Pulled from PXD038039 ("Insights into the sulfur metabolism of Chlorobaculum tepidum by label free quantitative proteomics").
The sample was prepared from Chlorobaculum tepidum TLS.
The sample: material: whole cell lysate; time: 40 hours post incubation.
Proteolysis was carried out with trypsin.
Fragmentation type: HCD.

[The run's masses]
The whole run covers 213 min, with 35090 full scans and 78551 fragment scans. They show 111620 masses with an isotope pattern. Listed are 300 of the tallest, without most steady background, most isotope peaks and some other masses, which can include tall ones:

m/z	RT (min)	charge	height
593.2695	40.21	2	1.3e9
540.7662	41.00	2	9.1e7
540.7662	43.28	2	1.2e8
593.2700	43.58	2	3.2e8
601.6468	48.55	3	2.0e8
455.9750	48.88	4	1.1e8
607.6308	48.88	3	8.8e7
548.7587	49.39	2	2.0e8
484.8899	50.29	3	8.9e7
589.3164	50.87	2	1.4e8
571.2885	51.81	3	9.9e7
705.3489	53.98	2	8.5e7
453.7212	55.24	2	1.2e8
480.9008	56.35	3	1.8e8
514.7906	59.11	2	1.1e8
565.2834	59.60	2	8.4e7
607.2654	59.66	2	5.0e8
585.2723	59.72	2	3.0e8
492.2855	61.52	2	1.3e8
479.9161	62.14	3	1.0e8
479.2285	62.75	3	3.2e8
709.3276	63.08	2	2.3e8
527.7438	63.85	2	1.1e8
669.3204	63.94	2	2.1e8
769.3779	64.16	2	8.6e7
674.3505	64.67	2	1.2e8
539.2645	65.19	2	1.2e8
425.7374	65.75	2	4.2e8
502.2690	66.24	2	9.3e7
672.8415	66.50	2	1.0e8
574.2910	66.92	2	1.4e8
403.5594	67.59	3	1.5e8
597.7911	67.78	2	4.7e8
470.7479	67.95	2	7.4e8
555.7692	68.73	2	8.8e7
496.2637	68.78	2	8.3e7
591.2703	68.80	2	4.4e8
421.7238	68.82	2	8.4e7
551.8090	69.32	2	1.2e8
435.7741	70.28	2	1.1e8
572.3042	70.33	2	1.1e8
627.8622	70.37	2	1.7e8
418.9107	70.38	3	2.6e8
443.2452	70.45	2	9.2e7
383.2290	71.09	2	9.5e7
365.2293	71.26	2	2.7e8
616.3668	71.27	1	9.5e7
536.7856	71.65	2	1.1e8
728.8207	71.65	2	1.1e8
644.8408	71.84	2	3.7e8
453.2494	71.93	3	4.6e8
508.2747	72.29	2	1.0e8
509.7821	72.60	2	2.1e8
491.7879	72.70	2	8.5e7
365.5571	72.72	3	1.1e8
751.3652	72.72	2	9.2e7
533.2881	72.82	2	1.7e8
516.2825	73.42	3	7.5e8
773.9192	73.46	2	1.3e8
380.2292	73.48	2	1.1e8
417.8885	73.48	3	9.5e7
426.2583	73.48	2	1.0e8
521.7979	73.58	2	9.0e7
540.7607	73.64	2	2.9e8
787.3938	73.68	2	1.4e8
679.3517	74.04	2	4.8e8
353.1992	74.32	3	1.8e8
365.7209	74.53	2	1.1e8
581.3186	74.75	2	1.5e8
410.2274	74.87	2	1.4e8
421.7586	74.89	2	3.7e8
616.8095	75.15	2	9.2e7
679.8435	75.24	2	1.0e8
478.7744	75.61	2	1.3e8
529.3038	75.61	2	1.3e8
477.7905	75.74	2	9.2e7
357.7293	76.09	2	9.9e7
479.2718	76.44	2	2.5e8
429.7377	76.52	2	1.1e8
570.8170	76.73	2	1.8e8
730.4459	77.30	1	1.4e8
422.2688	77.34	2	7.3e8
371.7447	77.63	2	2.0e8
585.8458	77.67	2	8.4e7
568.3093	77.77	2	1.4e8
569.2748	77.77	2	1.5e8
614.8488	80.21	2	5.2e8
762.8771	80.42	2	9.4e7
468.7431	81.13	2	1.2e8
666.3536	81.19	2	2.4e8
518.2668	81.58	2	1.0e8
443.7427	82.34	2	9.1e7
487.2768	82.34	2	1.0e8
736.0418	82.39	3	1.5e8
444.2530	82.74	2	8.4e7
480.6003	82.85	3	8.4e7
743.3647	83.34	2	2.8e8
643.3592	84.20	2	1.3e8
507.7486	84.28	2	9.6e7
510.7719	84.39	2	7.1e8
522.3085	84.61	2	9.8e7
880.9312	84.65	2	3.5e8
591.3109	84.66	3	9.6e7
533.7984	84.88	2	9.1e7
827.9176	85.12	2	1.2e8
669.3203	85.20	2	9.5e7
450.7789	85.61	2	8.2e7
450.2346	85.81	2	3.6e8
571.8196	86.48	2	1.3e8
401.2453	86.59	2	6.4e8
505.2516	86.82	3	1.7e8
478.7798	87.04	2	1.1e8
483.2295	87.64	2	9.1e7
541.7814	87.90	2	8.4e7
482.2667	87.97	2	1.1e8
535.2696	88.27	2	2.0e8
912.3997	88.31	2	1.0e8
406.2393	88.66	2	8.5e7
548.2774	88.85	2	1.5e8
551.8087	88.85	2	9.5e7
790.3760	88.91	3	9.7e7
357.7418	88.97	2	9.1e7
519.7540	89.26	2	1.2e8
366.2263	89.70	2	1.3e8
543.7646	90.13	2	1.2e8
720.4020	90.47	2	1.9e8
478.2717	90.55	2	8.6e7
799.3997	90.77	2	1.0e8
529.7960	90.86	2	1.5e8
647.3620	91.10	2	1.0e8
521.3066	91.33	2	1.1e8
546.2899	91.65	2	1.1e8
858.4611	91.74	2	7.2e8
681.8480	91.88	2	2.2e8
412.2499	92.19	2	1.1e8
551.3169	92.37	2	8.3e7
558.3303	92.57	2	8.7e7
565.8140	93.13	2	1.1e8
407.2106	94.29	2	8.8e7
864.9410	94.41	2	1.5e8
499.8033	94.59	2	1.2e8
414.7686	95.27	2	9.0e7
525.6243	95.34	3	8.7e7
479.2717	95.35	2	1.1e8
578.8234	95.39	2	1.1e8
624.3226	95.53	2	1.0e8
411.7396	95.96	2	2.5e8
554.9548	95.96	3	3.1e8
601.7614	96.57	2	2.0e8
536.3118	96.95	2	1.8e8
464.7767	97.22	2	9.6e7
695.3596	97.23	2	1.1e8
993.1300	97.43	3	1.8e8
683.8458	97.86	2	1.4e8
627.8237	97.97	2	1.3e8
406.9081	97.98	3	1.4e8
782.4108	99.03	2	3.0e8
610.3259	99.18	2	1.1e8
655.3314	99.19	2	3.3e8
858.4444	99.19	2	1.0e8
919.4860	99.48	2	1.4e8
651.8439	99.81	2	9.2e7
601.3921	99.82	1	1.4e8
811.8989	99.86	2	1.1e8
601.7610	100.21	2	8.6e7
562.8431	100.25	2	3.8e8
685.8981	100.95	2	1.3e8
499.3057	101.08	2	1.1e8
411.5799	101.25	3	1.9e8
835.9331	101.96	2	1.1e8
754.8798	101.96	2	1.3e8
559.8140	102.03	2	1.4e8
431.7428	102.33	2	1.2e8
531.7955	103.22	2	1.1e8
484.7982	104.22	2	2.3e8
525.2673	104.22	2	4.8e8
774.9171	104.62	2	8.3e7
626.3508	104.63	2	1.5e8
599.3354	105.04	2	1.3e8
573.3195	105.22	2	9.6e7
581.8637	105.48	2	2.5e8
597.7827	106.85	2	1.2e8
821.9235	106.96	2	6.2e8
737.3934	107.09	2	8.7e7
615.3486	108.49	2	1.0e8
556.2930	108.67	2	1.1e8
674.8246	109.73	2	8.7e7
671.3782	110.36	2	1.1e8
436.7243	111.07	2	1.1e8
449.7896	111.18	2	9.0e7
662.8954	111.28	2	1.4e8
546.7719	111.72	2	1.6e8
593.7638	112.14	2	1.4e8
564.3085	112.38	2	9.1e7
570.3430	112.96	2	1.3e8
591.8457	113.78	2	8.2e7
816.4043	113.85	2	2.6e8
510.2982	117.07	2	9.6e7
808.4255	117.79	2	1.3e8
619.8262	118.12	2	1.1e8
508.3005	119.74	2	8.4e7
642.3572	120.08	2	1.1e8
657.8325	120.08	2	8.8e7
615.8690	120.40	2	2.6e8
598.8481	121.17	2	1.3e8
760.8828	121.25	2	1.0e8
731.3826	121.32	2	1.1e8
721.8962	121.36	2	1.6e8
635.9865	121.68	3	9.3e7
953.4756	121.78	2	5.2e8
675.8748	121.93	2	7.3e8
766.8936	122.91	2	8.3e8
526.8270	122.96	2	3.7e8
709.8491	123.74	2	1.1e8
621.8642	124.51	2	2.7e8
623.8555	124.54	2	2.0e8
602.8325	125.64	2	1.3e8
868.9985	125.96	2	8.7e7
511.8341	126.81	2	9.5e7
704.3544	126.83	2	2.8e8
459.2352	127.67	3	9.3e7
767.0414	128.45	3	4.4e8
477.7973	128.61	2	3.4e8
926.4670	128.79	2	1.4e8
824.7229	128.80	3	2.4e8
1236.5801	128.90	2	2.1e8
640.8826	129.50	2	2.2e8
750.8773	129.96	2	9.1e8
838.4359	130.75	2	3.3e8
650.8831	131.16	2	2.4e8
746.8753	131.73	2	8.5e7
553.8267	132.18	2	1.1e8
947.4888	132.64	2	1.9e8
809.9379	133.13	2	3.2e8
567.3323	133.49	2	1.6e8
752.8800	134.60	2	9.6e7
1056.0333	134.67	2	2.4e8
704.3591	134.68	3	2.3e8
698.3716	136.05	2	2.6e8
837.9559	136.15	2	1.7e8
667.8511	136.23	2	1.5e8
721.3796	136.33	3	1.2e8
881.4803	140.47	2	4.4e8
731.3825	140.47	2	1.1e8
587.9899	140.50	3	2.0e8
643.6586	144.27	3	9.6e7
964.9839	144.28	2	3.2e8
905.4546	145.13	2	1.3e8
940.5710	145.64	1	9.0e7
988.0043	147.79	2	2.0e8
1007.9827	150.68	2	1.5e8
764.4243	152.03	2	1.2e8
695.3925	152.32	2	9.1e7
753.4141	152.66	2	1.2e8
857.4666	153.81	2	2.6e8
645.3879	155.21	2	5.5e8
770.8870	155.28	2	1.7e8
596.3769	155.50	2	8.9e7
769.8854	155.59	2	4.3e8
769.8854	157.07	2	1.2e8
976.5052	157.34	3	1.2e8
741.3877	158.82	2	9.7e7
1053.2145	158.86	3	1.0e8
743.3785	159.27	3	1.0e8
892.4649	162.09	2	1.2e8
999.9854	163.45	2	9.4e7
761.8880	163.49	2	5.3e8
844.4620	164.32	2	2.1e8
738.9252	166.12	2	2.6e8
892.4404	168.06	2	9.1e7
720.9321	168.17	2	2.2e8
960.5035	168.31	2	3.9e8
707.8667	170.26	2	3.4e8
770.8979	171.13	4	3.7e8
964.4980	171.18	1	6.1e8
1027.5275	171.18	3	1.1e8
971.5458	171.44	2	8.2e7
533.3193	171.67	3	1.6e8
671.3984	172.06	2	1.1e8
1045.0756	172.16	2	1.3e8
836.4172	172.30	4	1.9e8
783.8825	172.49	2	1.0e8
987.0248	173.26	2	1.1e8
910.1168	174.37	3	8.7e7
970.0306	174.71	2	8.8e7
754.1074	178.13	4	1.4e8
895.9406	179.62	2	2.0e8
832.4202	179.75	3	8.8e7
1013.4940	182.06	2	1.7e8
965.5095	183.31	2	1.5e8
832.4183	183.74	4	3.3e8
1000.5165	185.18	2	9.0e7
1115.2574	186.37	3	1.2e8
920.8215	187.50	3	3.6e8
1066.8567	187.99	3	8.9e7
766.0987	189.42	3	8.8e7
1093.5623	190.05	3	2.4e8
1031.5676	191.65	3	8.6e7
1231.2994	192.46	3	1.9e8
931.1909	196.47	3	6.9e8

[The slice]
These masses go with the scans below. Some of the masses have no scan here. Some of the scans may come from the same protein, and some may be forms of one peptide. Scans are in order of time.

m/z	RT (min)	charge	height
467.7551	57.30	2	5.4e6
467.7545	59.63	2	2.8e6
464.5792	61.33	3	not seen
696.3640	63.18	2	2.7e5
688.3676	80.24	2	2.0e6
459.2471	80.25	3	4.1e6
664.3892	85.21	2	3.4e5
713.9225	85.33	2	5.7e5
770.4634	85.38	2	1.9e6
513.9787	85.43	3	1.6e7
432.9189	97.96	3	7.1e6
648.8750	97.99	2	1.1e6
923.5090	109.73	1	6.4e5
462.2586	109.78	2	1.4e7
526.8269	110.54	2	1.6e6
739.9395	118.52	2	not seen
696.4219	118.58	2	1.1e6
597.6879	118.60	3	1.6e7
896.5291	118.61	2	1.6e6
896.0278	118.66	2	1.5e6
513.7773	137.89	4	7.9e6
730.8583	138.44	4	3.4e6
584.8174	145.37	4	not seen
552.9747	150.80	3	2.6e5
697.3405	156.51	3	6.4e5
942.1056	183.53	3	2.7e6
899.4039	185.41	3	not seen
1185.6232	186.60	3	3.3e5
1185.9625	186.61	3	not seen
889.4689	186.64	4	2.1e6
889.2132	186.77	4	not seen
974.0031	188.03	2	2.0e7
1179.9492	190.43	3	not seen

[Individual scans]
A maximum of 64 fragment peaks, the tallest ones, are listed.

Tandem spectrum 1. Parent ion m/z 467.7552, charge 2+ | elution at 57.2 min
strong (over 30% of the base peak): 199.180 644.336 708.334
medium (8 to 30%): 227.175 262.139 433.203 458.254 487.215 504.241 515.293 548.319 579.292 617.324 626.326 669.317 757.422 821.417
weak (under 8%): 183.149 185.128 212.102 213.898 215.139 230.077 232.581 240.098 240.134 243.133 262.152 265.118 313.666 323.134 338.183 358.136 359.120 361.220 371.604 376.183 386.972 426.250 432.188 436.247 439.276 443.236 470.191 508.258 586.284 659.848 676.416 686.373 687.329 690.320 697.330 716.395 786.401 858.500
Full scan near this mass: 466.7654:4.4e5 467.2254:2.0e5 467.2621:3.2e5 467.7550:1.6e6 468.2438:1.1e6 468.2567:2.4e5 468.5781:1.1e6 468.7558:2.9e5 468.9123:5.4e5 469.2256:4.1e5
Peak identities: 199.18 (a2), 227.18 (b2), 262.15 (y2), 361.22 (y3), 508.26 (y4), 515.29 (y5-CH4SO), 579.29 (y5), 644.34 (y6-CH4SO), 690.32 (y6-H2O), 708.33 (y6), 757.42 (y7-CH4SO), 821.42 (y7)
Top candidate: LIEAM(ox)VSR (prob. 99%)

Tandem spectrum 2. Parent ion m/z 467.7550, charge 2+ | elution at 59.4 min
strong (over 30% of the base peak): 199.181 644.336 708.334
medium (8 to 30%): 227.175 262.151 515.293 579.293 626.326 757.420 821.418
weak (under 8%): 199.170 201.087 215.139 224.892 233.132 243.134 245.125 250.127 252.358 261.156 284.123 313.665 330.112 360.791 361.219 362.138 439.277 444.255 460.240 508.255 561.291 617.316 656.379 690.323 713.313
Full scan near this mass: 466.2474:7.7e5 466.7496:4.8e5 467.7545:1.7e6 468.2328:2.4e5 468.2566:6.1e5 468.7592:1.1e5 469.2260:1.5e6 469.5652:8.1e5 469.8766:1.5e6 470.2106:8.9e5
Same precursor as scan 1, but 2 min later. The peaks in common include that scan's b2, y2, y3, y4, y5, y6 and y7.
Peak identities: 199.18 (a2), 201.09 (int. EA), 215.14 (int. IE-CO), 227.18 (b2), 243.13 (int. IE), 245.13 (y2-NH3), 262.15 (y2), 361.22 (y3), 444.26 (y4-CH4SO), 508.26 (y4), 515.29 (y5-CH4SO), 579.29 (y5), 644.34 (y6-CH4SO), 690.32 (y6-H2O), 708.33 (y6), 757.42 (y7-CH4SO), 821.42 (y7)
Top candidate: LIEAM(ox)VSR (prob. 99%)

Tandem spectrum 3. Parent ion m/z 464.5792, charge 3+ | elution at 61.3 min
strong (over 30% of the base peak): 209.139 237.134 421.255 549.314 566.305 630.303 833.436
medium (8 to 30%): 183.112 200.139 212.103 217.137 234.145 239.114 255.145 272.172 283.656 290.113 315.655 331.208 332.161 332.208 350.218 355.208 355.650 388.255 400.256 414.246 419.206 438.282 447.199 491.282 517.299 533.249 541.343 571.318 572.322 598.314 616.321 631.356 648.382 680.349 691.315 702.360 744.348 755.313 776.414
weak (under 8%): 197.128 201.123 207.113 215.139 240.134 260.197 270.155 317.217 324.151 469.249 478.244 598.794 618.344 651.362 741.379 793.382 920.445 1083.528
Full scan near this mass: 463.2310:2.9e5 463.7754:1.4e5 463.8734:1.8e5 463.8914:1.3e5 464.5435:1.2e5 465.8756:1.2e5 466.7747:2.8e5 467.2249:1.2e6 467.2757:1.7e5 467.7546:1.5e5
Peak identities: 209.14 (a2), 237.13 (b2), 255.15 (y2-NH3), 272.17 (y2), 283.66 (y5-CH4SO++), 315.66 (y5++), 332.21 (b3-H2O), 350.22 (b3), 355.21 (y3-CH4SO), 419.21 (y3), 421.26 (b4), 469.25 (y4-CH4SO), 533.25 (y4), 549.31 (b5), 566.31 (y5-CH4SO), 630.30 (y5), 631.36 (b6-NH3), 648.38 (b6), 680.35 (y6-CH4SO), 744.35 (y6)
Top candidate: HVIAQVNPNM(ox)PR (prob. 99%)

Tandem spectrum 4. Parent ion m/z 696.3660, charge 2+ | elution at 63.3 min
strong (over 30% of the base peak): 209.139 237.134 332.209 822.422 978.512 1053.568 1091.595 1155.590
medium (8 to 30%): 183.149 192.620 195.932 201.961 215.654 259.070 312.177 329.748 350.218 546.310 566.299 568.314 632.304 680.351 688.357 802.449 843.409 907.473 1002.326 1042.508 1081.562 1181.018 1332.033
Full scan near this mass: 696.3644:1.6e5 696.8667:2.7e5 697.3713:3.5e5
Peak identities: 209.14 (a2), 237.13 (b2), 332.21 (b3-H2O), 350.22 (b3), 680.35 (y6-CH4SO), 843.41 (y7), 907.47 (y8-CH4SO), 978.51 (y9-CH4SO), 1042.51 (y9), 1091.60 (y10-CH4SO), 1155.59 (y10)
Top candidate: HVIAQVNPNM(ox)PR (prob. 90%)

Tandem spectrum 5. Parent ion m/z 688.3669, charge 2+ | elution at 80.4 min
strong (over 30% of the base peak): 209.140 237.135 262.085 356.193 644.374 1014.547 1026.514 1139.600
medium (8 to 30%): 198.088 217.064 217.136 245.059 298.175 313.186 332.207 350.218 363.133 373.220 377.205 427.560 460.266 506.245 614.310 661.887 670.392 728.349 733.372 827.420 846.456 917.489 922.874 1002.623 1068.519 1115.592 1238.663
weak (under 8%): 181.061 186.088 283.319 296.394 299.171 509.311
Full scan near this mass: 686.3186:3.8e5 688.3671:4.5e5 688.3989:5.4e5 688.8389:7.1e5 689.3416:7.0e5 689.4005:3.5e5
Compared with scan 3, the neutral mass is about 16.00 Da lighter. Shared peaks include scan 3's b2 and b3. Moved by the same mass: that scan's y5 to 614.31, y6 to 728.35.
Peak identities: 209.14 (a2), 237.14 (b2), 299.17 (int. AQV), 313.19 (int. IAQ), 332.21 (b3-H2O), 350.22 (b3), 614.31 (y5), 728.35 (y6), 827.42 (y7), 1026.51 (y9), 1139.60 (y10), 1238.66 (y11)
Top candidate: HVIAQVNPNMPR (prob. 99%)
Further peaks fit a co-eluting peptide: M(ox)NTPAINLETEK (2+, m/z 688.84): 262.09 (b2), 363.13 (b3), 377.21 (y3), 506.25 (y4), 733.37 (y6), 846.46 (y7), 917.49 (y8), 1014.55 (y9), 1115.59 (y10)

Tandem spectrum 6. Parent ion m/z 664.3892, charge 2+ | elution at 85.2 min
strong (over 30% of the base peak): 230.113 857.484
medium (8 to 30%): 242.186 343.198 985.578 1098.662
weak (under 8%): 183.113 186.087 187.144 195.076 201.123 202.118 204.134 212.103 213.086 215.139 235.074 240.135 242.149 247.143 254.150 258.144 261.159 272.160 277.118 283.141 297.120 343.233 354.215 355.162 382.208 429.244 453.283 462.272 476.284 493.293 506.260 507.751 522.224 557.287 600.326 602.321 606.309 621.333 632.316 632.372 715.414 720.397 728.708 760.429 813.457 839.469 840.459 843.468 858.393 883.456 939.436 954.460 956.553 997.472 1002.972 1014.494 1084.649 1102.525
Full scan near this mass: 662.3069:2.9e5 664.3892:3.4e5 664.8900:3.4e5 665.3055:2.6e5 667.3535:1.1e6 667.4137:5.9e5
Peak identities: 183.11 (int. VT-H2O), 186.09 (int. GAG), 201.12 (int. VT), 202.12 (a2), 212.10 (b2-H2O), 213.09 (b2-NH3), 230.11 (b2), 242.15 (int. QL), 242.19 (int. LK), 283.14 (int. PGAG), 343.20 (b3), 354.22 (int. KPGA), 382.21 (int. PGAGV), 429.24 (y9++), 453.28 (b4-H2O), 476.28 (y4), 493.29 (y10++), 632.37 (y6), 760.43 (y8), 839.47 (y9-H2O), 840.46 (y9-NH3), 857.48 (y9), 985.58 (y10), 1098.66 (y11)
Top candidate: TQLKPGAGVVTTR (prob. 99%)

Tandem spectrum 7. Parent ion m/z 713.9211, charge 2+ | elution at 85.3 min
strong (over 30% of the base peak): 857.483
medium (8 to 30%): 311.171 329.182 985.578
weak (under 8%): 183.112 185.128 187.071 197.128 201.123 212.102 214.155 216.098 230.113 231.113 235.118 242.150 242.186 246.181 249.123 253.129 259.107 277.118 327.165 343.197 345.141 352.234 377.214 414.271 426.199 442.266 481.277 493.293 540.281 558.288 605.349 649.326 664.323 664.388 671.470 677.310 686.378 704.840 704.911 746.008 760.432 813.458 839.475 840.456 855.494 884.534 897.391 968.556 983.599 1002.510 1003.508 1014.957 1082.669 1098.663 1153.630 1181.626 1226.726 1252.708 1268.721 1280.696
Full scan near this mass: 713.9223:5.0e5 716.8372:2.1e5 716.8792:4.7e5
Against scan 6, the neutral mass is about 99.06 Da heavier. Recurring here: scan 6's y8, y9, y10, y10++ and y11. Moved by the same mass: scan 6's b2 to 329.18 (b3 here), b3 to 442.27 (b4 here).
Peak identities: 183.11 (b2-H2O), 201.12 (b2), 212.10 (int. TQ-H2O), 214.16 (int. QL-CO), 230.11 (int. TQ), 242.15 (int. QL), 242.19 (int. LK), 311.17 (b3-H2O), 329.18 (b3), 343.20 (int. TQL), 377.21 (y3), 414.27 (a4), 442.27 (b4), 481.28 (int. PGAGVV), 493.29 (y10++), 605.35 (y12-NH3++), 664.39 (y13++), 686.38 (y7-NH3), 704.91 (parent-H2O++), 760.43 (y8), 839.48 (y9-H2O), 840.46 (y9-NH3), 857.48 (y9), 968.56 (y10-NH3), 985.58 (y10), 1098.66 (y11), 1226.73 (y12)
Top candidate: VTQLKPGAGVVTTR (prob. 99%)

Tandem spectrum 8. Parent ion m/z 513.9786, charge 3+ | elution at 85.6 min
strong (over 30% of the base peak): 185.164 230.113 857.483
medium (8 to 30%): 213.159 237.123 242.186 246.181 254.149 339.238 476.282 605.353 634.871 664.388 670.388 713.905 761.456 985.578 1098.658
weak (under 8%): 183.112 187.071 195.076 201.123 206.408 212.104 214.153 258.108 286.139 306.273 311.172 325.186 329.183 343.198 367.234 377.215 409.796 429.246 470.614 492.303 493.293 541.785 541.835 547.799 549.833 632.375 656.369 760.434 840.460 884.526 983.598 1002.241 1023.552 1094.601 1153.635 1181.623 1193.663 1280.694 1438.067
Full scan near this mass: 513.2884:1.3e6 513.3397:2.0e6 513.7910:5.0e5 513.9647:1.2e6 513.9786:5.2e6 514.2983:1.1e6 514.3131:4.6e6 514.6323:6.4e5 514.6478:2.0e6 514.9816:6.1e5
Relative to scan 7, this peptide measures about 113.09 Da heavier. The peaks in common include scan 7's y3, y8, y9, y10, y10++, y11 and y13++.
Peak identities: 183.11 (int. VT-H2O), 185.16 (a2), 201.12 (int. VT), 212.10 (int. TQ-H2O), 213.16 (b2), 230.11 (int. TQ), 242.19 (int. LK), 311.17 (int. VTQ-H2O), 325.19 (int. TQL-H2O), 329.18 (int. VTQ), 339.24 (int. LKP), 343.20 (int. TQL), 377.22 (y3), 429.25 (y9++), 476.28 (y4), 493.29 (y10++), 549.83 (y11++), 605.35 (y12-NH3++), 632.38 (y6), 664.39 (y13++), 760.43 (y8), 840.46 (y9-NH3), 857.48 (y9), 985.58 (y10), 1098.66 (y11)
Top candidate: IVTQLKPGAGVVTTR (prob. 99%)

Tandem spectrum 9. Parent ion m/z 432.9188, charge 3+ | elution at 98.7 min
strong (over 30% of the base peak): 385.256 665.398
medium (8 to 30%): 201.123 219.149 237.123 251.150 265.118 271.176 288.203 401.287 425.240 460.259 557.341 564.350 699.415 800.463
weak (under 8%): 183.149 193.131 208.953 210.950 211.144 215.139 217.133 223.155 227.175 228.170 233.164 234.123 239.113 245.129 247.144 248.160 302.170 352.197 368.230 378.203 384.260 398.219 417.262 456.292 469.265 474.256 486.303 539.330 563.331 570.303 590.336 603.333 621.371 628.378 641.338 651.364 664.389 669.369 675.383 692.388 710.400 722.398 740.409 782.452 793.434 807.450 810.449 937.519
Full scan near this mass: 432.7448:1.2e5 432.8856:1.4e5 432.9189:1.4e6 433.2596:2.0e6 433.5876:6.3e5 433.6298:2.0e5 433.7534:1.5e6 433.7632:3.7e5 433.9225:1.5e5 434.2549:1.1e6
Peak identities: 193.13 (y3++), 219.15 (a2), 247.14 (b2), 271.18 (y2-NH3), 288.20 (y2), 352.20 (int. LHT), 368.23 (y3-NH3), 385.26 (y3), 398.22 (int. FLH), 460.26 (y9-H2O++), 469.27 (y9++), 486.30 (y4), 539.33 (y5-H2O), 557.34 (y5), 590.34 (y11-H2O++), 628.38 (y6), 651.36 (b6-H2O), 669.37 (b6), 699.42 (y7), 722.40 (b7-H2O), 740.41 (b7), 782.45 (y8-H2O), 793.43 (b8-H2O), 800.46 (y8), 937.52 (y9)
Top candidate: VFLHTAAATPLR (prob. 99%)
Further peaks fit a co-eluting peptide: SITYILR (2+, m/z 433.26): 201.12 (b2), 302.17 (b3), 401.29 (y3), 564.35 (y4), 665.40 (y5)

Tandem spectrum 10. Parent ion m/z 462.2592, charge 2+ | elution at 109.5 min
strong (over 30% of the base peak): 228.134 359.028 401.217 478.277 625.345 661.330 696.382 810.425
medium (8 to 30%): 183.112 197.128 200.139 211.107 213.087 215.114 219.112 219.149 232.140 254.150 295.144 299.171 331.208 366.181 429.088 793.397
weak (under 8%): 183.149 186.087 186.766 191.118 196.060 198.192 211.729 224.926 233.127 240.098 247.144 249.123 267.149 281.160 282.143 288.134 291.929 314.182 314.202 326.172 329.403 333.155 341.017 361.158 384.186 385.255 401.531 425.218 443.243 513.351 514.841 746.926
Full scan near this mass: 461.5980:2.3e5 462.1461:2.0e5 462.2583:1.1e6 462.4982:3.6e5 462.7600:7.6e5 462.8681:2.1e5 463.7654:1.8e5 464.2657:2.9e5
Peak identities: 186.09 (int. NA), 191.12 (int. AF-CO), 200.14 (a2), 211.11 (b2-NH3), 215.11 (y2-NH3), 219.11 (int. AF), 219.15 (int. FV-CO), 228.13 (b2), 232.14 (y2), 247.14 (int. FV), 267.15 (int. FF-CO), 281.16 (b3-H2O), 282.14 (b3-NH3), 295.14 (int. FF), 299.17 (b3), 314.18 (y3-NH3), 331.21 (y3), 333.16 (int. NAF), 366.18 (int. AFF), 478.28 (y4), 625.35 (y5), 696.38 (y6), 793.40 (y7-NH3), 810.43 (y7)
Top candidate: LNAFFVGR (prob. 99%)

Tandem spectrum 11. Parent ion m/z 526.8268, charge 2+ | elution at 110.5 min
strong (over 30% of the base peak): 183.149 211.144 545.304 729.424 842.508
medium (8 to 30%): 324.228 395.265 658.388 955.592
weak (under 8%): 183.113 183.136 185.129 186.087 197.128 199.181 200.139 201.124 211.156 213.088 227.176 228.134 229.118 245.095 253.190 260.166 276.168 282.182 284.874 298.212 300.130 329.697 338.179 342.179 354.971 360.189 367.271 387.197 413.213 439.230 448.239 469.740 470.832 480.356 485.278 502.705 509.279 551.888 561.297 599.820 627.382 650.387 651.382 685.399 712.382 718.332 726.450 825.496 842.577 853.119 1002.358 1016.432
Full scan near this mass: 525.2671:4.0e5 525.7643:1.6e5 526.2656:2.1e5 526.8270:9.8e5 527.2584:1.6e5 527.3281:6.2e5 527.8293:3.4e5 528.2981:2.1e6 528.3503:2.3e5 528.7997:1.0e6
Peak identities: 183.15 (a2), 185.13 (int. IA), 199.18 (int. II-CO), 211.14 (b2), 227.18 (int. II), 276.17 (y2), 282.18 (int. ALP), 298.21 (int. IIA), 324.23 (b3), 329.70 (y6++), 360.19 (y3-NH3), 367.27 (a4), 395.27 (b4), 545.30 (y5), 658.39 (y6), 729.42 (y7), 842.51 (y8), 955.59 (y9)
Top candidate: PIIALPATTR (prob. 99%)

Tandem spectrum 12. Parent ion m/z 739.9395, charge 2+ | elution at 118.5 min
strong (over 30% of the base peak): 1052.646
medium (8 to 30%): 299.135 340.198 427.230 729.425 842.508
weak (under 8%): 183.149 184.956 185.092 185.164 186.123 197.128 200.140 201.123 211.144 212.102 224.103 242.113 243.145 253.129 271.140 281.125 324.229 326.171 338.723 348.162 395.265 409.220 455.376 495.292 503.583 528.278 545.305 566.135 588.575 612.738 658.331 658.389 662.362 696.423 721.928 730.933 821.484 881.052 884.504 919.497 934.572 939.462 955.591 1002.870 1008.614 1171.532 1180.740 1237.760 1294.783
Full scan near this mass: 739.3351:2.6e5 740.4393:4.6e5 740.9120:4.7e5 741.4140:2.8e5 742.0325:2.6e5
Against scan 11, the neutral mass is about 426.23 Da heavier. Recurring here: scan 11's y5, y6, y7, y8 and y9. Shifted by that mass: scan 11's b4 to 821.48 (b9 here).
Peak identities: 183.15 (int. PI-CO), 185.09 (b2), 186.12 (int. GK), 211.14 (int. PI), 212.10 (int. PGG), 224.10 (b3-H2O), 242.11 (b3), 243.15 (int. GGK), 271.14 (a4), 281.13 (b4-H2O), 299.14 (b4), 324.23 (int. PII), 340.20 (int. PGGK), 395.27 (int. PIIA), 409.22 (b5-H2O), 427.23 (b5), 528.28 (y5-NH3), 545.31 (y5), 658.39 (y6), 696.42 (y14++), 729.43 (y7), 730.93 (parent-H2O++), 821.48 (b9), 842.51 (y8), 934.57 (b10), 955.59 (y9), 1052.65 (y10), 1180.74 (y11), 1237.76 (y12), 1294.78 (y13)
Top candidate: SPGGKPIIALPATTR (prob. 99%)

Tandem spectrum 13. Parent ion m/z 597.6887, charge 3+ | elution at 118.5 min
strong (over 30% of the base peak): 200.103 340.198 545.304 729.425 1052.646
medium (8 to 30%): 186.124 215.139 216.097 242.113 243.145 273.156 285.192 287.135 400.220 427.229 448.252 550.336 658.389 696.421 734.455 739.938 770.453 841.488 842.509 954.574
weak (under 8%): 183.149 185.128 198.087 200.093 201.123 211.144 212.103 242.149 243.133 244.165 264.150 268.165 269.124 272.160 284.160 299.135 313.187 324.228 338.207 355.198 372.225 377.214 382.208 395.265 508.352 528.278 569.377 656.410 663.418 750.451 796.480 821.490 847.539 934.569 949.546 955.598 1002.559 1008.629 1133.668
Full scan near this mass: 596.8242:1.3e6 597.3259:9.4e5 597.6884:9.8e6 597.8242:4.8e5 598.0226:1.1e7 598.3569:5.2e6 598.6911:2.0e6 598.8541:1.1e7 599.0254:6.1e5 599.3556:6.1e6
Compared with scan 12, this peptide measures about 312.18 Da heavier. The peaks in common include scan 12's y5, y6, y7, y8, y9, y10 and y14++. Moved by the same mass: scan 12's b9 to 1133.67 (b13 here).
Peak identities: 183.15 (int. PI-CO), 185.13 (int. AL), 186.12 (int. GK), 200.10 (b3), 201.12 (int. LS), 211.14 (int. PI), 212.10 (int. PGG), 242.11 (int. SPG), 243.15 (int. GGK), 264.15 (y5-H2O++), 272.16 (int. ALS), 273.16 (y5++), 285.19 (a4), 299.14 (int. SPGG), 313.19 (b4), 324.23 (int. PII), 340.20 (int. PGGK), 355.20 (int. LSPG), 372.23 (a5), 377.21 (y3), 382.21 (b5-H2O), 395.27 (int. PIIA), 400.22 (b5), 448.25 (y4), 508.35 (int. PIIAL), 528.28 (y5-NH3), 545.30 (y5), 550.34 (int. PGGKPI), 658.39 (y6), 696.42 (y14++), 729.43 (y7), 739.94 (y15++), 796.48 (y16++), 842.51 (y8), 949.55 (b11), 955.60 (y9), 1052.65 (y10), 1133.67 (b13)
Top candidate: GAALSPGGKPIIALPATTR (prob. 99%)

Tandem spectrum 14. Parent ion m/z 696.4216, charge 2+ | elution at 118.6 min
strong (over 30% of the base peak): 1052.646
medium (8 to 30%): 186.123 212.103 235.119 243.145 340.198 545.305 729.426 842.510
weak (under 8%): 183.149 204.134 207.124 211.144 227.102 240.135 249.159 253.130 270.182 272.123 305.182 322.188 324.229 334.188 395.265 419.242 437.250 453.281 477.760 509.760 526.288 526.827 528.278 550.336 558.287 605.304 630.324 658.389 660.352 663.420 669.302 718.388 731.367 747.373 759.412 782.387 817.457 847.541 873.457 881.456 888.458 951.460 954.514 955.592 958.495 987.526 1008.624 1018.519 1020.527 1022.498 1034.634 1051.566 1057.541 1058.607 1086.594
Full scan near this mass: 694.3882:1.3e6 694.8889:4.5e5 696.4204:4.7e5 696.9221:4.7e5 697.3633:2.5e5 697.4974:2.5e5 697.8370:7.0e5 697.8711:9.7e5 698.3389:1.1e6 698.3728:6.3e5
Against scan 12, the neutral mass is about 87.04 Da lighter. The peaks in common include that scan's y5, y6, y7, y8, y9 and y10. Moved by the same mass: scan 12's b4 to 212.10 (b3 here), b5 to 340.20 (b4 here), b10 to 847.54 (b9 here).
Peak identities: 183.15 (int. PI-CO), 186.12 (int. GK), 211.14 (int. PI), 212.10 (b3), 243.15 (int. GGK), 322.19 (b4-H2O), 324.23 (int. PII), 340.20 (b4), 395.27 (int. PIIA), 419.24 (b5-H2O), 437.25 (b5), 526.83 (y10++), 528.28 (y5-NH3), 545.31 (y5), 550.34 (b6), 658.39 (y6), 663.42 (b7), 729.43 (y7), 842.51 (y8), 847.54 (b9), 955.59 (y9), 1034.63 (y10-H2O), 1052.65 (y10)
Top candidate: PGGKPIIALPATTR (prob. 99%)

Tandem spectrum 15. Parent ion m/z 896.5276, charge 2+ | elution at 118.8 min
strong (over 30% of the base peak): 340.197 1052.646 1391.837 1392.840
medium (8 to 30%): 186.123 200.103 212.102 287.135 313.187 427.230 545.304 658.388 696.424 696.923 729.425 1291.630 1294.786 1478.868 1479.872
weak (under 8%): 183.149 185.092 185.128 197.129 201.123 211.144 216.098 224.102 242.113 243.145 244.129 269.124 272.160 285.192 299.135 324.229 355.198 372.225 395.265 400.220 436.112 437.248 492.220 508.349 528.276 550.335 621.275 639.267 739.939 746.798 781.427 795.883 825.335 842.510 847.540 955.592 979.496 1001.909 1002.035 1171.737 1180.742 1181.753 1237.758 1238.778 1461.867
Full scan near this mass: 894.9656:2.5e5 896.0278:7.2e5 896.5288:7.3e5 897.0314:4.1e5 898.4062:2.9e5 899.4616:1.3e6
Peak identities: 183.15 (int. PI-CO), 185.09 (int. SP), 185.13 (int. AL), 186.12 (int. GK), 200.10 (b3), 201.12 (int. LS), 211.14 (int. PI), 212.10 (int. PGG), 224.10 (int. SPG-H2O), 242.11 (int. SPG), 243.15 (int. GGK), 272.16 (int. ALS), 285.19 (a4), 299.14 (int. SPGG), 313.19 (b4), 324.23 (int. PII), 340.20 (int. PGGK), 355.20 (int. LSPG), 372.23 (a5), 395.27 (int. PIIA), 400.22 (b5), 437.25 (int. PGGKP), 508.35 (int. PIIAL), 528.28 (y5-NH3), 545.30 (y5), 550.34 (int. PGGKPI), 658.39 (y6), 696.42 (y14++), 696.92 (y14++ isotope), 729.43 (y7), 739.94 (y15++), 842.51 (y8), 955.59 (y9), 1052.65 (y10), 1180.74 (y11), 1181.75 (y11 isotope), 1237.76 (y12), 1294.79 (y13), 1391.84 (y14), 1392.84 (y14 isotope), 1478.87 (y15), 1479.87 (y15 isotope)
Top candidate: GAALSPGGKPIIALPATTR at M+1 (prob. 99%)

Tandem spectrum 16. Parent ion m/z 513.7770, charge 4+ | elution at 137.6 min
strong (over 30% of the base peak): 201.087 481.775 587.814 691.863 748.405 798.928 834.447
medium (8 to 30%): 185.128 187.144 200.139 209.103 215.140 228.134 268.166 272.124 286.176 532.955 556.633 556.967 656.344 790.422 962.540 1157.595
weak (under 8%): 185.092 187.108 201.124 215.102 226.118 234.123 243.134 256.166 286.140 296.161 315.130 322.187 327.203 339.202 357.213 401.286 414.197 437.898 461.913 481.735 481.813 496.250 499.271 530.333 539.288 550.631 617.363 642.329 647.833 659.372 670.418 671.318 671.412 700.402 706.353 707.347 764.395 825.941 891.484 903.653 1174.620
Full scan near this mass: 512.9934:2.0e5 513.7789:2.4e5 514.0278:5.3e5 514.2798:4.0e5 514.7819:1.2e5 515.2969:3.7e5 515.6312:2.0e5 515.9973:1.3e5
Peak identities: 185.13 (int. AL), 187.14 (int. TI-CO), 201.09 (b2), 209.10 (int. AH), 215.14 (int. TI), 243.13 (int. EI), 256.17 (int. ALA), 268.17 (int. LAT-H2O), 272.12 (b3), 286.18 (int. LAT), 322.19 (int. IAH), 357.21 (int. ALAT), 401.29 (y3), 437.90 (y10+++), 481.78 (y7++), 499.27 (y12+++), 530.33 (y4), 532.96 (y13+++), 539.29 (y8++), 556.63 (y14+++), 556.97 (y14+++ isotope), 587.81 (y9++), 647.83 (y10-NH3++), 656.34 (y10++), 659.37 (y5), 691.86 (y11++), 748.41 (y12++), 790.42 (y13-NH3++), 798.93 (y13++), 825.94 (y14-NH3++), 834.45 (y14++), 962.54 (y7), 1157.60 (y9-NH3), 1174.62 (y9)
Top candidate: AEALATIAHPDFREEILR (prob. 99%)

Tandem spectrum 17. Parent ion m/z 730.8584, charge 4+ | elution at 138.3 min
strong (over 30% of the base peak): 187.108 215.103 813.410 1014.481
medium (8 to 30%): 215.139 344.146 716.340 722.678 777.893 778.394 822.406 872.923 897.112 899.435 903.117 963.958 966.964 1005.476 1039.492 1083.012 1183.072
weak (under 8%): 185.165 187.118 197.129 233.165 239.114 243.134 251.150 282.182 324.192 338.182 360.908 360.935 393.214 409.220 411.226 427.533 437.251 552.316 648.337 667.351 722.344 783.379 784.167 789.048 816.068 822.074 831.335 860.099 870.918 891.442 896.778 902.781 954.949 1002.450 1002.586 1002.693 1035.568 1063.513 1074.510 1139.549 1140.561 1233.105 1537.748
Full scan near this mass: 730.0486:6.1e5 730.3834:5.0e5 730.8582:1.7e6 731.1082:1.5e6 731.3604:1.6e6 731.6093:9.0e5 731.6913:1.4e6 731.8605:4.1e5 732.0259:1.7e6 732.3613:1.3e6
Peak identities: 187.11 (a2), 215.10 (b2), 215.14 (int. EI-CO), 239.11 (int. HT), 243.13 (int. EI), 251.15 (int. LH), 338.18 (int. SLH), 344.15 (b3), 409.22 (y3), 437.25 (int. VSLH), 722.34 (y18+++), 722.68 (y18+++ isotope), 777.89 (y12++), 778.39 (y12++ isotope), 789.05 (y20+++), 813.41 (y13++), 822.07 (y21+++), 822.41 (y21+++ isotope), 870.92 (y14++), 899.44 (y15++), 902.78 (y23+++), 903.12 (y23+++ isotope), 954.95 (y16-H2O++), 963.96 (y16++), 1005.48 (y17-H2O++), 1014.48 (y17++), 1039.49 (y8), 1083.01 (y18++), 1139.55 (y19++), 1183.07 (y20++), 1537.75 (y12-NH3)
Top candidate: DVEIVSLHTEGDAPYVRPEFQESFR (prob. 99%)

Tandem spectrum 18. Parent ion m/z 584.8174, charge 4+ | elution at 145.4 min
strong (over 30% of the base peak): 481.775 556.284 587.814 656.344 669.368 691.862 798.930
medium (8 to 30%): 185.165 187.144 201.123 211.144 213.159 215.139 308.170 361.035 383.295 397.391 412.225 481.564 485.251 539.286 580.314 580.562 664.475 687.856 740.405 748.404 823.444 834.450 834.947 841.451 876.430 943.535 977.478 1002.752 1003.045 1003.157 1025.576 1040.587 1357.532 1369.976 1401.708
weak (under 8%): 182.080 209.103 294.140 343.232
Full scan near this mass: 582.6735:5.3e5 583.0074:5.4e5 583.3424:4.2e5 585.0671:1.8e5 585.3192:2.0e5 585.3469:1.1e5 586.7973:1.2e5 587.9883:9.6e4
Compared with scan 16, the neutral mass is about 284.16 Da heavier. Recurring here: scan 16's y7++, y8++, y9++, y10++, y11++, y12++, y13++ and y14++. Shifted by that mass: scan 16's b2 to 485.25 (b4 here), b3 to 556.28 (b5 here).
Peak identities: 187.14 (int. TI-CO), 209.10 (int. AH), 215.14 (int. TI), 412.23 (b8-H2O++), 481.78 (y7++), 485.25 (b4), 539.29 (y8++), 556.28 (b5), 580.31 (parent-H2O++++), 580.56 (parent-NH3++++), 587.81 (y9++), 656.34 (y10++), 669.37 (b6), 687.86 (b13++), 691.86 (y11++), 740.41 (b7), 748.40 (y12++), 798.93 (y13++), 823.44 (b8-H2O), 834.45 (y14++), 834.95 (y14++ isotope), 841.45 (b8), 1025.58 (b10)
Top candidate: QRAEALATIAHPDFREEILR (prob. 98%)

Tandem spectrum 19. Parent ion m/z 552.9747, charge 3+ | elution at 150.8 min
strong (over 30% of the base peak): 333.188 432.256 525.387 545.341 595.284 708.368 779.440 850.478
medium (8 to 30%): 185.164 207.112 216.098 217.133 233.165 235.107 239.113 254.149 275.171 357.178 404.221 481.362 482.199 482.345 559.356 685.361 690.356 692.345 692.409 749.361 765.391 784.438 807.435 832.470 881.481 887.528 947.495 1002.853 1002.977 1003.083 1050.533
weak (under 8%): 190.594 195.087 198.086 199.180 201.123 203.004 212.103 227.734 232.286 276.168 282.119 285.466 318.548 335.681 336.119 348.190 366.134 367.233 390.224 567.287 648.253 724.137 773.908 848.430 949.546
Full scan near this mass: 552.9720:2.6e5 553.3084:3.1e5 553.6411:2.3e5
Peak identities: 207.11 (int. SF-CO), 235.11 (int. SF), 239.11 (b2), 276.17 (y2), 333.19 (y3), 348.19 (int. SFL), 357.18 (int. NEI), 390.22 (y7++), 404.22 (b7++), 432.26 (y4), 482.20 (b4), 545.34 (y5), 567.29 (a5), 595.28 (b5), 690.36 (b6-H2O), 692.41 (y6), 708.37 (b6), 779.44 (y7), 807.44 (b7), 832.47 (y8-H2O), 850.48 (y8), 947.50 (b9-H2O), 949.55 (y9)
Top candidate: THNEIIVASFLVGTR (prob. 99%)

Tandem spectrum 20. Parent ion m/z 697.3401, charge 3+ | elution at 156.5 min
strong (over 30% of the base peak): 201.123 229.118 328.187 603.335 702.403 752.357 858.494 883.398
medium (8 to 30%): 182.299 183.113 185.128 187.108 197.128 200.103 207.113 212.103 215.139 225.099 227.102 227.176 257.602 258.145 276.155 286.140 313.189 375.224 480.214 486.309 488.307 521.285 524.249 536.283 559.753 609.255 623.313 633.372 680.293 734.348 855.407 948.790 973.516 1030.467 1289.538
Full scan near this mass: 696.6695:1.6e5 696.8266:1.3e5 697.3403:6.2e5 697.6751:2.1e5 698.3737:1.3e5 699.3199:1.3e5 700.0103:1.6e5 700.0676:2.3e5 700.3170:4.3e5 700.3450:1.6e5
Peak identities: 201.12 (a2), 225.10 (int. HS), 229.12 (b2), 258.15 (a3), 276.16 (y2), 286.14 (b3), 328.19 (int. VDL), 375.22 (y3), 488.31 (y4), 536.28 (b5), 603.34 (y5), 623.31 (b6), 702.40 (y6), 734.35 (y13++), 752.36 (b7), 855.41 (a8), 858.49 (y8), 883.40 (b8), 973.52 (y9), 1030.47 (b9), 1289.54 (b12)
Top candidate: DLGIHSEMFSDGVVDLVEK (prob. 99%)

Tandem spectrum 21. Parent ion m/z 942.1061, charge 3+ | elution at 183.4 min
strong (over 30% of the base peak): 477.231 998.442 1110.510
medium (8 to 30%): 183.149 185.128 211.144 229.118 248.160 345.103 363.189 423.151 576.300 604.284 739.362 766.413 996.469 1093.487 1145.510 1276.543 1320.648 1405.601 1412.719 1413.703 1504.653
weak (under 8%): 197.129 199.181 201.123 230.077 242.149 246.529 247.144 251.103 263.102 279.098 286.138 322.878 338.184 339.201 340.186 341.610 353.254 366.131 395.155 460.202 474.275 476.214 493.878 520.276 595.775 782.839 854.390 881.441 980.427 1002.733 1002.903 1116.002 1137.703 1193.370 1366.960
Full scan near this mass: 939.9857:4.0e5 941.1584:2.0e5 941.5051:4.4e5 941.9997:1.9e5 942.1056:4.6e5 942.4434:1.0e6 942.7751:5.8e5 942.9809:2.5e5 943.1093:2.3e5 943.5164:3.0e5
Peak identities: 183.15 (int. PL-CO), 201.12 (int. VE-CO), 211.14 (int. PL), 229.12 (int. VE), 230.08 (int. DN), 247.14 (int. FV), 248.16 (y2), 251.10 (int. YD-CO), 263.10 (int. DF), 279.10 (int. YD), 345.10 (int. DDN), 363.19 (y3), 366.13 (int. SDY), 423.15 (int. GSDY), 460.20 (y4-NH3), 477.23 (y4), 520.28 (b4), 576.30 (y5), 595.78 (b10-NH3++), 604.28 (b10++), 739.36 (y6), 766.41 (b6), 854.39 (y7), 881.44 (b7), 980.43 (y9-H2O), 996.47 (b8), 998.44 (y9), 1093.49 (b9-NH3), 1110.51 (b9), 1116.00 (b19-H2O++), 1145.51 (y10), 1276.54 (y11), 1320.65 (b11), 1405.60 (y12), 1504.65 (y13)
Top candidate: KLYDFVDDNPLVEMFGSDYVNDTK (prob. 99%)

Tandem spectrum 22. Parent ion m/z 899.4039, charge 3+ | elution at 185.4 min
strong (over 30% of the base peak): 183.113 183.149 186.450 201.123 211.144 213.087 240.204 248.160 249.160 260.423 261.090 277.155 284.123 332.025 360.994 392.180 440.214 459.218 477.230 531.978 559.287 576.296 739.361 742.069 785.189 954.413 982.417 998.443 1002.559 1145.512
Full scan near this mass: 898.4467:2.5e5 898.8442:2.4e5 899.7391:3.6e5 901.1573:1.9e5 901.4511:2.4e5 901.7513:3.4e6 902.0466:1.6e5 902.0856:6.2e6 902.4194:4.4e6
Against scan 21, the neutral mass is about 128.11 Da lighter. Shared peaks include that scan's y2, y4, y5, y6, y9 and y10. Moved by the same mass: scan 21's b4 to 392.18 (b3 here), b9 to 982.42 (b8 here).
Peak identities: 183.15 (int. PL-CO), 211.14 (int. PL), 248.16 (y2), 249.16 (a2), 261.09 (int. EM), 277.16 (b2), 392.18 (b3), 440.21 (int. DNPL), 459.22 (y4-H2O), 477.23 (y4), 576.30 (y5), 739.36 (y6), 954.41 (a8), 982.42 (b8), 998.44 (y9), 1145.51 (y10)
Top candidate: LYDFVDDNPLVEMFGSDYVNDTK (prob. 90%)

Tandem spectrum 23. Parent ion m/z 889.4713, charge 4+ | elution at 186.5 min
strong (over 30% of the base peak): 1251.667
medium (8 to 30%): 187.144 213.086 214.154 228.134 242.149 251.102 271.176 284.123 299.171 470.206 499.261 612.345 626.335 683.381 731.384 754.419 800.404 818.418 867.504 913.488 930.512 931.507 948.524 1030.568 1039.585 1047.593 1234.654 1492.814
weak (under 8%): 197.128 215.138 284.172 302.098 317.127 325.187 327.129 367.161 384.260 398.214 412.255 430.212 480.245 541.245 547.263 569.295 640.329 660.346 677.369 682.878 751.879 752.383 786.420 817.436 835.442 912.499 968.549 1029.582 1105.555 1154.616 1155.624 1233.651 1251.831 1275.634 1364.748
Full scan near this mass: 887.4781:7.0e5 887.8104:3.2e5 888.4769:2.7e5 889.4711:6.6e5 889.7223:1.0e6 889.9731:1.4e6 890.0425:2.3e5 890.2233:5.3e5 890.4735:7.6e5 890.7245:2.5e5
Peak identities: 187.14 (int. TL-CO), 197.13 (int. TL-H2O), 213.09 (int. PD), 214.15 (a2), 215.14 (int. TL), 228.13 (int. GIG), 242.15 (b2), 271.18 (a3), 284.12 (int. PDA), 284.17 (y2), 299.17 (b3), 302.10 (int. EDG), 317.13 (int. QMG), 398.21 (y3), 430.21 (int. LQMG), 499.26 (y4), 547.26 (b5-NH3), 569.30 (y11-NH3++), 612.35 (y5), 626.34 (y12++), 660.35 (b6-NH3), 677.37 (b6), 682.88 (y13++), 683.38 (y6), 731.38 (b7-NH3), 751.88 (b15-H2O++), 752.38 (b15-H2O++ isotope), 754.42 (y7), 817.44 (b16++), 818.42 (b8-NH3), 835.44 (b8), 867.50 (y8), 930.51 (b9-H2O), 948.52 (b9), 968.55 (y9), 1029.58 (b10-H2O), 1030.57 (b10-NH3), 1039.59 (y10), 1047.59 (b10), 1154.62 (y11), 1155.62 (y11 isotope), 1233.65 (y12-H2O), 1234.65 (y12-H2O isotope), 1251.67 (y12), 1364.75 (y13), 1492.81 (y15)
Top candidate: QIGQHIASIVEDGATLQMGIGAIPDATLAALTNHK (prob. 99%)

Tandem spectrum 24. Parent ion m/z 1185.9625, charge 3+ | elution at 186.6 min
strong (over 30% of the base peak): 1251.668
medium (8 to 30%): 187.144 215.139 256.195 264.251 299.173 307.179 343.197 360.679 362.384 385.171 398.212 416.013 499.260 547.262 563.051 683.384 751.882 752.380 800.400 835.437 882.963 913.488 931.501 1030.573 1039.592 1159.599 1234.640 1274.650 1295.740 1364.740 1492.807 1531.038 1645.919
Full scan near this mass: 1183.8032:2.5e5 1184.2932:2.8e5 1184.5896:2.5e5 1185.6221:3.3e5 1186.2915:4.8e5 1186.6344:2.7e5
Peak identities: 187.14 (int. TL-CO), 215.14 (int. TL), 299.17 (b3), 343.20 (int. TLQ), 385.17 (int. PDAT), 398.21 (y3), 499.26 (y4), 547.26 (b5-NH3), 683.38 (y6), 751.88 (b15-H2O++), 752.38 (b15-NH3++), 835.44 (b8), 931.50 (b9-NH3), 1030.57 (b10-NH3), 1039.59 (y10), 1159.60 (b11-NH3), 1234.64 (y12-NH3), 1251.67 (y12), 1274.65 (b12-NH3), 1364.74 (y13), 1492.81 (y15), 1645.92 (y17-NH3)
Top candidate: QIGQHIASIVEDGATLQMGIGAIPDATLAALTNHK at M+1 (prob. 90%)

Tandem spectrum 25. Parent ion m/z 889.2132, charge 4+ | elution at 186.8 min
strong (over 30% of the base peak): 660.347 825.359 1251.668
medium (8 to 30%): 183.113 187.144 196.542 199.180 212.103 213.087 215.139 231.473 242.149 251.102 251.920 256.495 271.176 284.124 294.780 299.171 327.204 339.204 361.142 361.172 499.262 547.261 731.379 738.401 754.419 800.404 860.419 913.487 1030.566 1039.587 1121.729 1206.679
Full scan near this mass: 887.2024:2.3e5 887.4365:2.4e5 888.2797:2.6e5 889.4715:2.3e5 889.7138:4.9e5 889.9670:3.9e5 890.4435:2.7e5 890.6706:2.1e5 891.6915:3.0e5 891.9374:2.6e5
Relative to scan 23, this peptide measures about 1.03 Da lighter. The peaks in common include scan 23's y4, y7, y10 and y12.
Peak identities: 187.14 (int. TL-CO), 213.09 (int. PD), 215.14 (int. TL), 242.15 (int. LQ), 284.12 (int. PDA), 299.17 (int. IGQ), 339.20 (int. GAIP), 499.26 (y4), 547.26 (b5), 660.35 (b6), 731.38 (b7), 738.40 (y15-NH3++), 754.42 (y7), 800.40 (b8-H2O), 913.49 (b9-H2O), 1030.57 (b10), 1039.59 (y10), 1251.67 (y12)
Top candidate: (pyro)-QIGQHIASIVEDGATLQM(ox)GIGAIPDATLAALTNHK (prob. 60%); else none of these (prob. 40%)

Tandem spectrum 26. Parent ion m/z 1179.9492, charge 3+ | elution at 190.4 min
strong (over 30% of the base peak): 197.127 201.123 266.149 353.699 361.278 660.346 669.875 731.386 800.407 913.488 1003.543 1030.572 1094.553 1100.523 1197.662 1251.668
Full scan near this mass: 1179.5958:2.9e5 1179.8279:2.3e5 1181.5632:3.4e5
Against scan 23, the neutral mass is about 17.03 Da lighter. Shared peaks include that scan's y12. Moved by the same mass: that scan's b6 to 660.35, b10 to 1030.57.
Peak identities: 197.13 (a2), 201.12 (int. SI), 660.35 (b6), 731.39 (b7), 800.41 (b8-H2O), 913.49 (b9-H2O), 1030.57 (b10), 1251.67 (y12)
Top candidate: (pyro)-QIGQHIASIVEDGATLQMGIGAIPDATLAALTNHK (prob. 60%); else none of these (prob. 40%)

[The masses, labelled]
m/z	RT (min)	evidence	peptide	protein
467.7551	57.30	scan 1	LIEAM(ox)VSR	cat2
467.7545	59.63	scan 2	LIEAM(ox)VSR	cat2
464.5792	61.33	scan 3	HVIAQVNPNM(ox)PR	cat2
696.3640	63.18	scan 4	HVIAQVNPNM(ox)PR	cat2
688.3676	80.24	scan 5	HVIAQVNPNMPR	cat2
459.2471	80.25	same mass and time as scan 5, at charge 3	HVIAQVNPNMPR	cat2
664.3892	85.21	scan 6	TQLKPGAGVVTTR	cat2
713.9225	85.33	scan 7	VTQLKPGAGVVTTR	cat2
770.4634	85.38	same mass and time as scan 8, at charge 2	IVTQLKPGAGVVTTR	cat2
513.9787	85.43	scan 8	IVTQLKPGAGVVTTR	cat2
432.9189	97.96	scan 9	VFLHTAAATPLR	cat2
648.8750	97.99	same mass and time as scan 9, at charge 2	VFLHTAAATPLR	cat2
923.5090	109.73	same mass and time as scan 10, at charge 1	LNAFFVGR	cat2
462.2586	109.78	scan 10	LNAFFVGR	cat2
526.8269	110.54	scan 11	PIIALPATTR	cat2
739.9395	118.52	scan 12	SPGGKPIIALPATTR	cat2
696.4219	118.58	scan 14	PGGKPIIALPATTR	cat2
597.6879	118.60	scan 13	GAALSPGGKPIIALPATTR	cat2
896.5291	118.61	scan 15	GAALSPGGKPIIALPATTR at M+1	cat2
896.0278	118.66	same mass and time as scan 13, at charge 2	GAALSPGGKPIIALPATTR	cat2
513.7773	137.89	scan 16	AEALATIAHPDFREEILR	cat2
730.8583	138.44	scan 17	DVEIVSLHTEGDAPYVRPEFQESFR	cat2
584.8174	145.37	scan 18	QRAEALATIAHPDFREEILR	cat2
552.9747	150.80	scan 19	THNEIIVASFLVGTR	cat2
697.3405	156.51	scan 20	DLGIHSEMFSDGVVDLVEK	cat2
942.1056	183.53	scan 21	KLYDFVDDNPLVEMFGSDYVNDTK	cat2
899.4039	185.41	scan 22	LYDFVDDNPLVEMFGSDYVNDTK	cat2
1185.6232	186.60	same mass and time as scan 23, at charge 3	QIGQHIASIVEDGATLQMGIGAIPDATLAALTNHK	cat2
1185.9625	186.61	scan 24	QIGQHIASIVEDGATLQMGIGAIPDATLAALTNHK at M+1	cat2
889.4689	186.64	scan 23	QIGQHIASIVEDGATLQMGIGAIPDATLAALTNHK	cat2
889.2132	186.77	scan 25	(pyro)-QIGQHIASIVEDGATLQM(ox)GIGAIPDATLAALTNHK (uncertain)	cat2, if the peptide is right
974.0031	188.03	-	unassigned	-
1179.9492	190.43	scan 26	(pyro)-QIGQHIASIVEDGATLQMGIGAIPDATLAALTNHK (uncertain)	cat2, if the peptide is right

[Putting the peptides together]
- Scans 1, 2, 3, 4, 5, 6, 7, 8, 9, 10, 11, 12, 13, 14, 15, 16, 17, 18, 19, 20, 21, 22, 23 and 24: 19 peptides of 4-hydroxybutyrate coenzyme A transferase (cat2, Q8KGD9). These scans cover residues 21-40, 46-78, 144-155, 191-244, 254-292, 337-355, 361-375 and 397-416 of its 431 residues. Scans 25 and 26 may belong here too.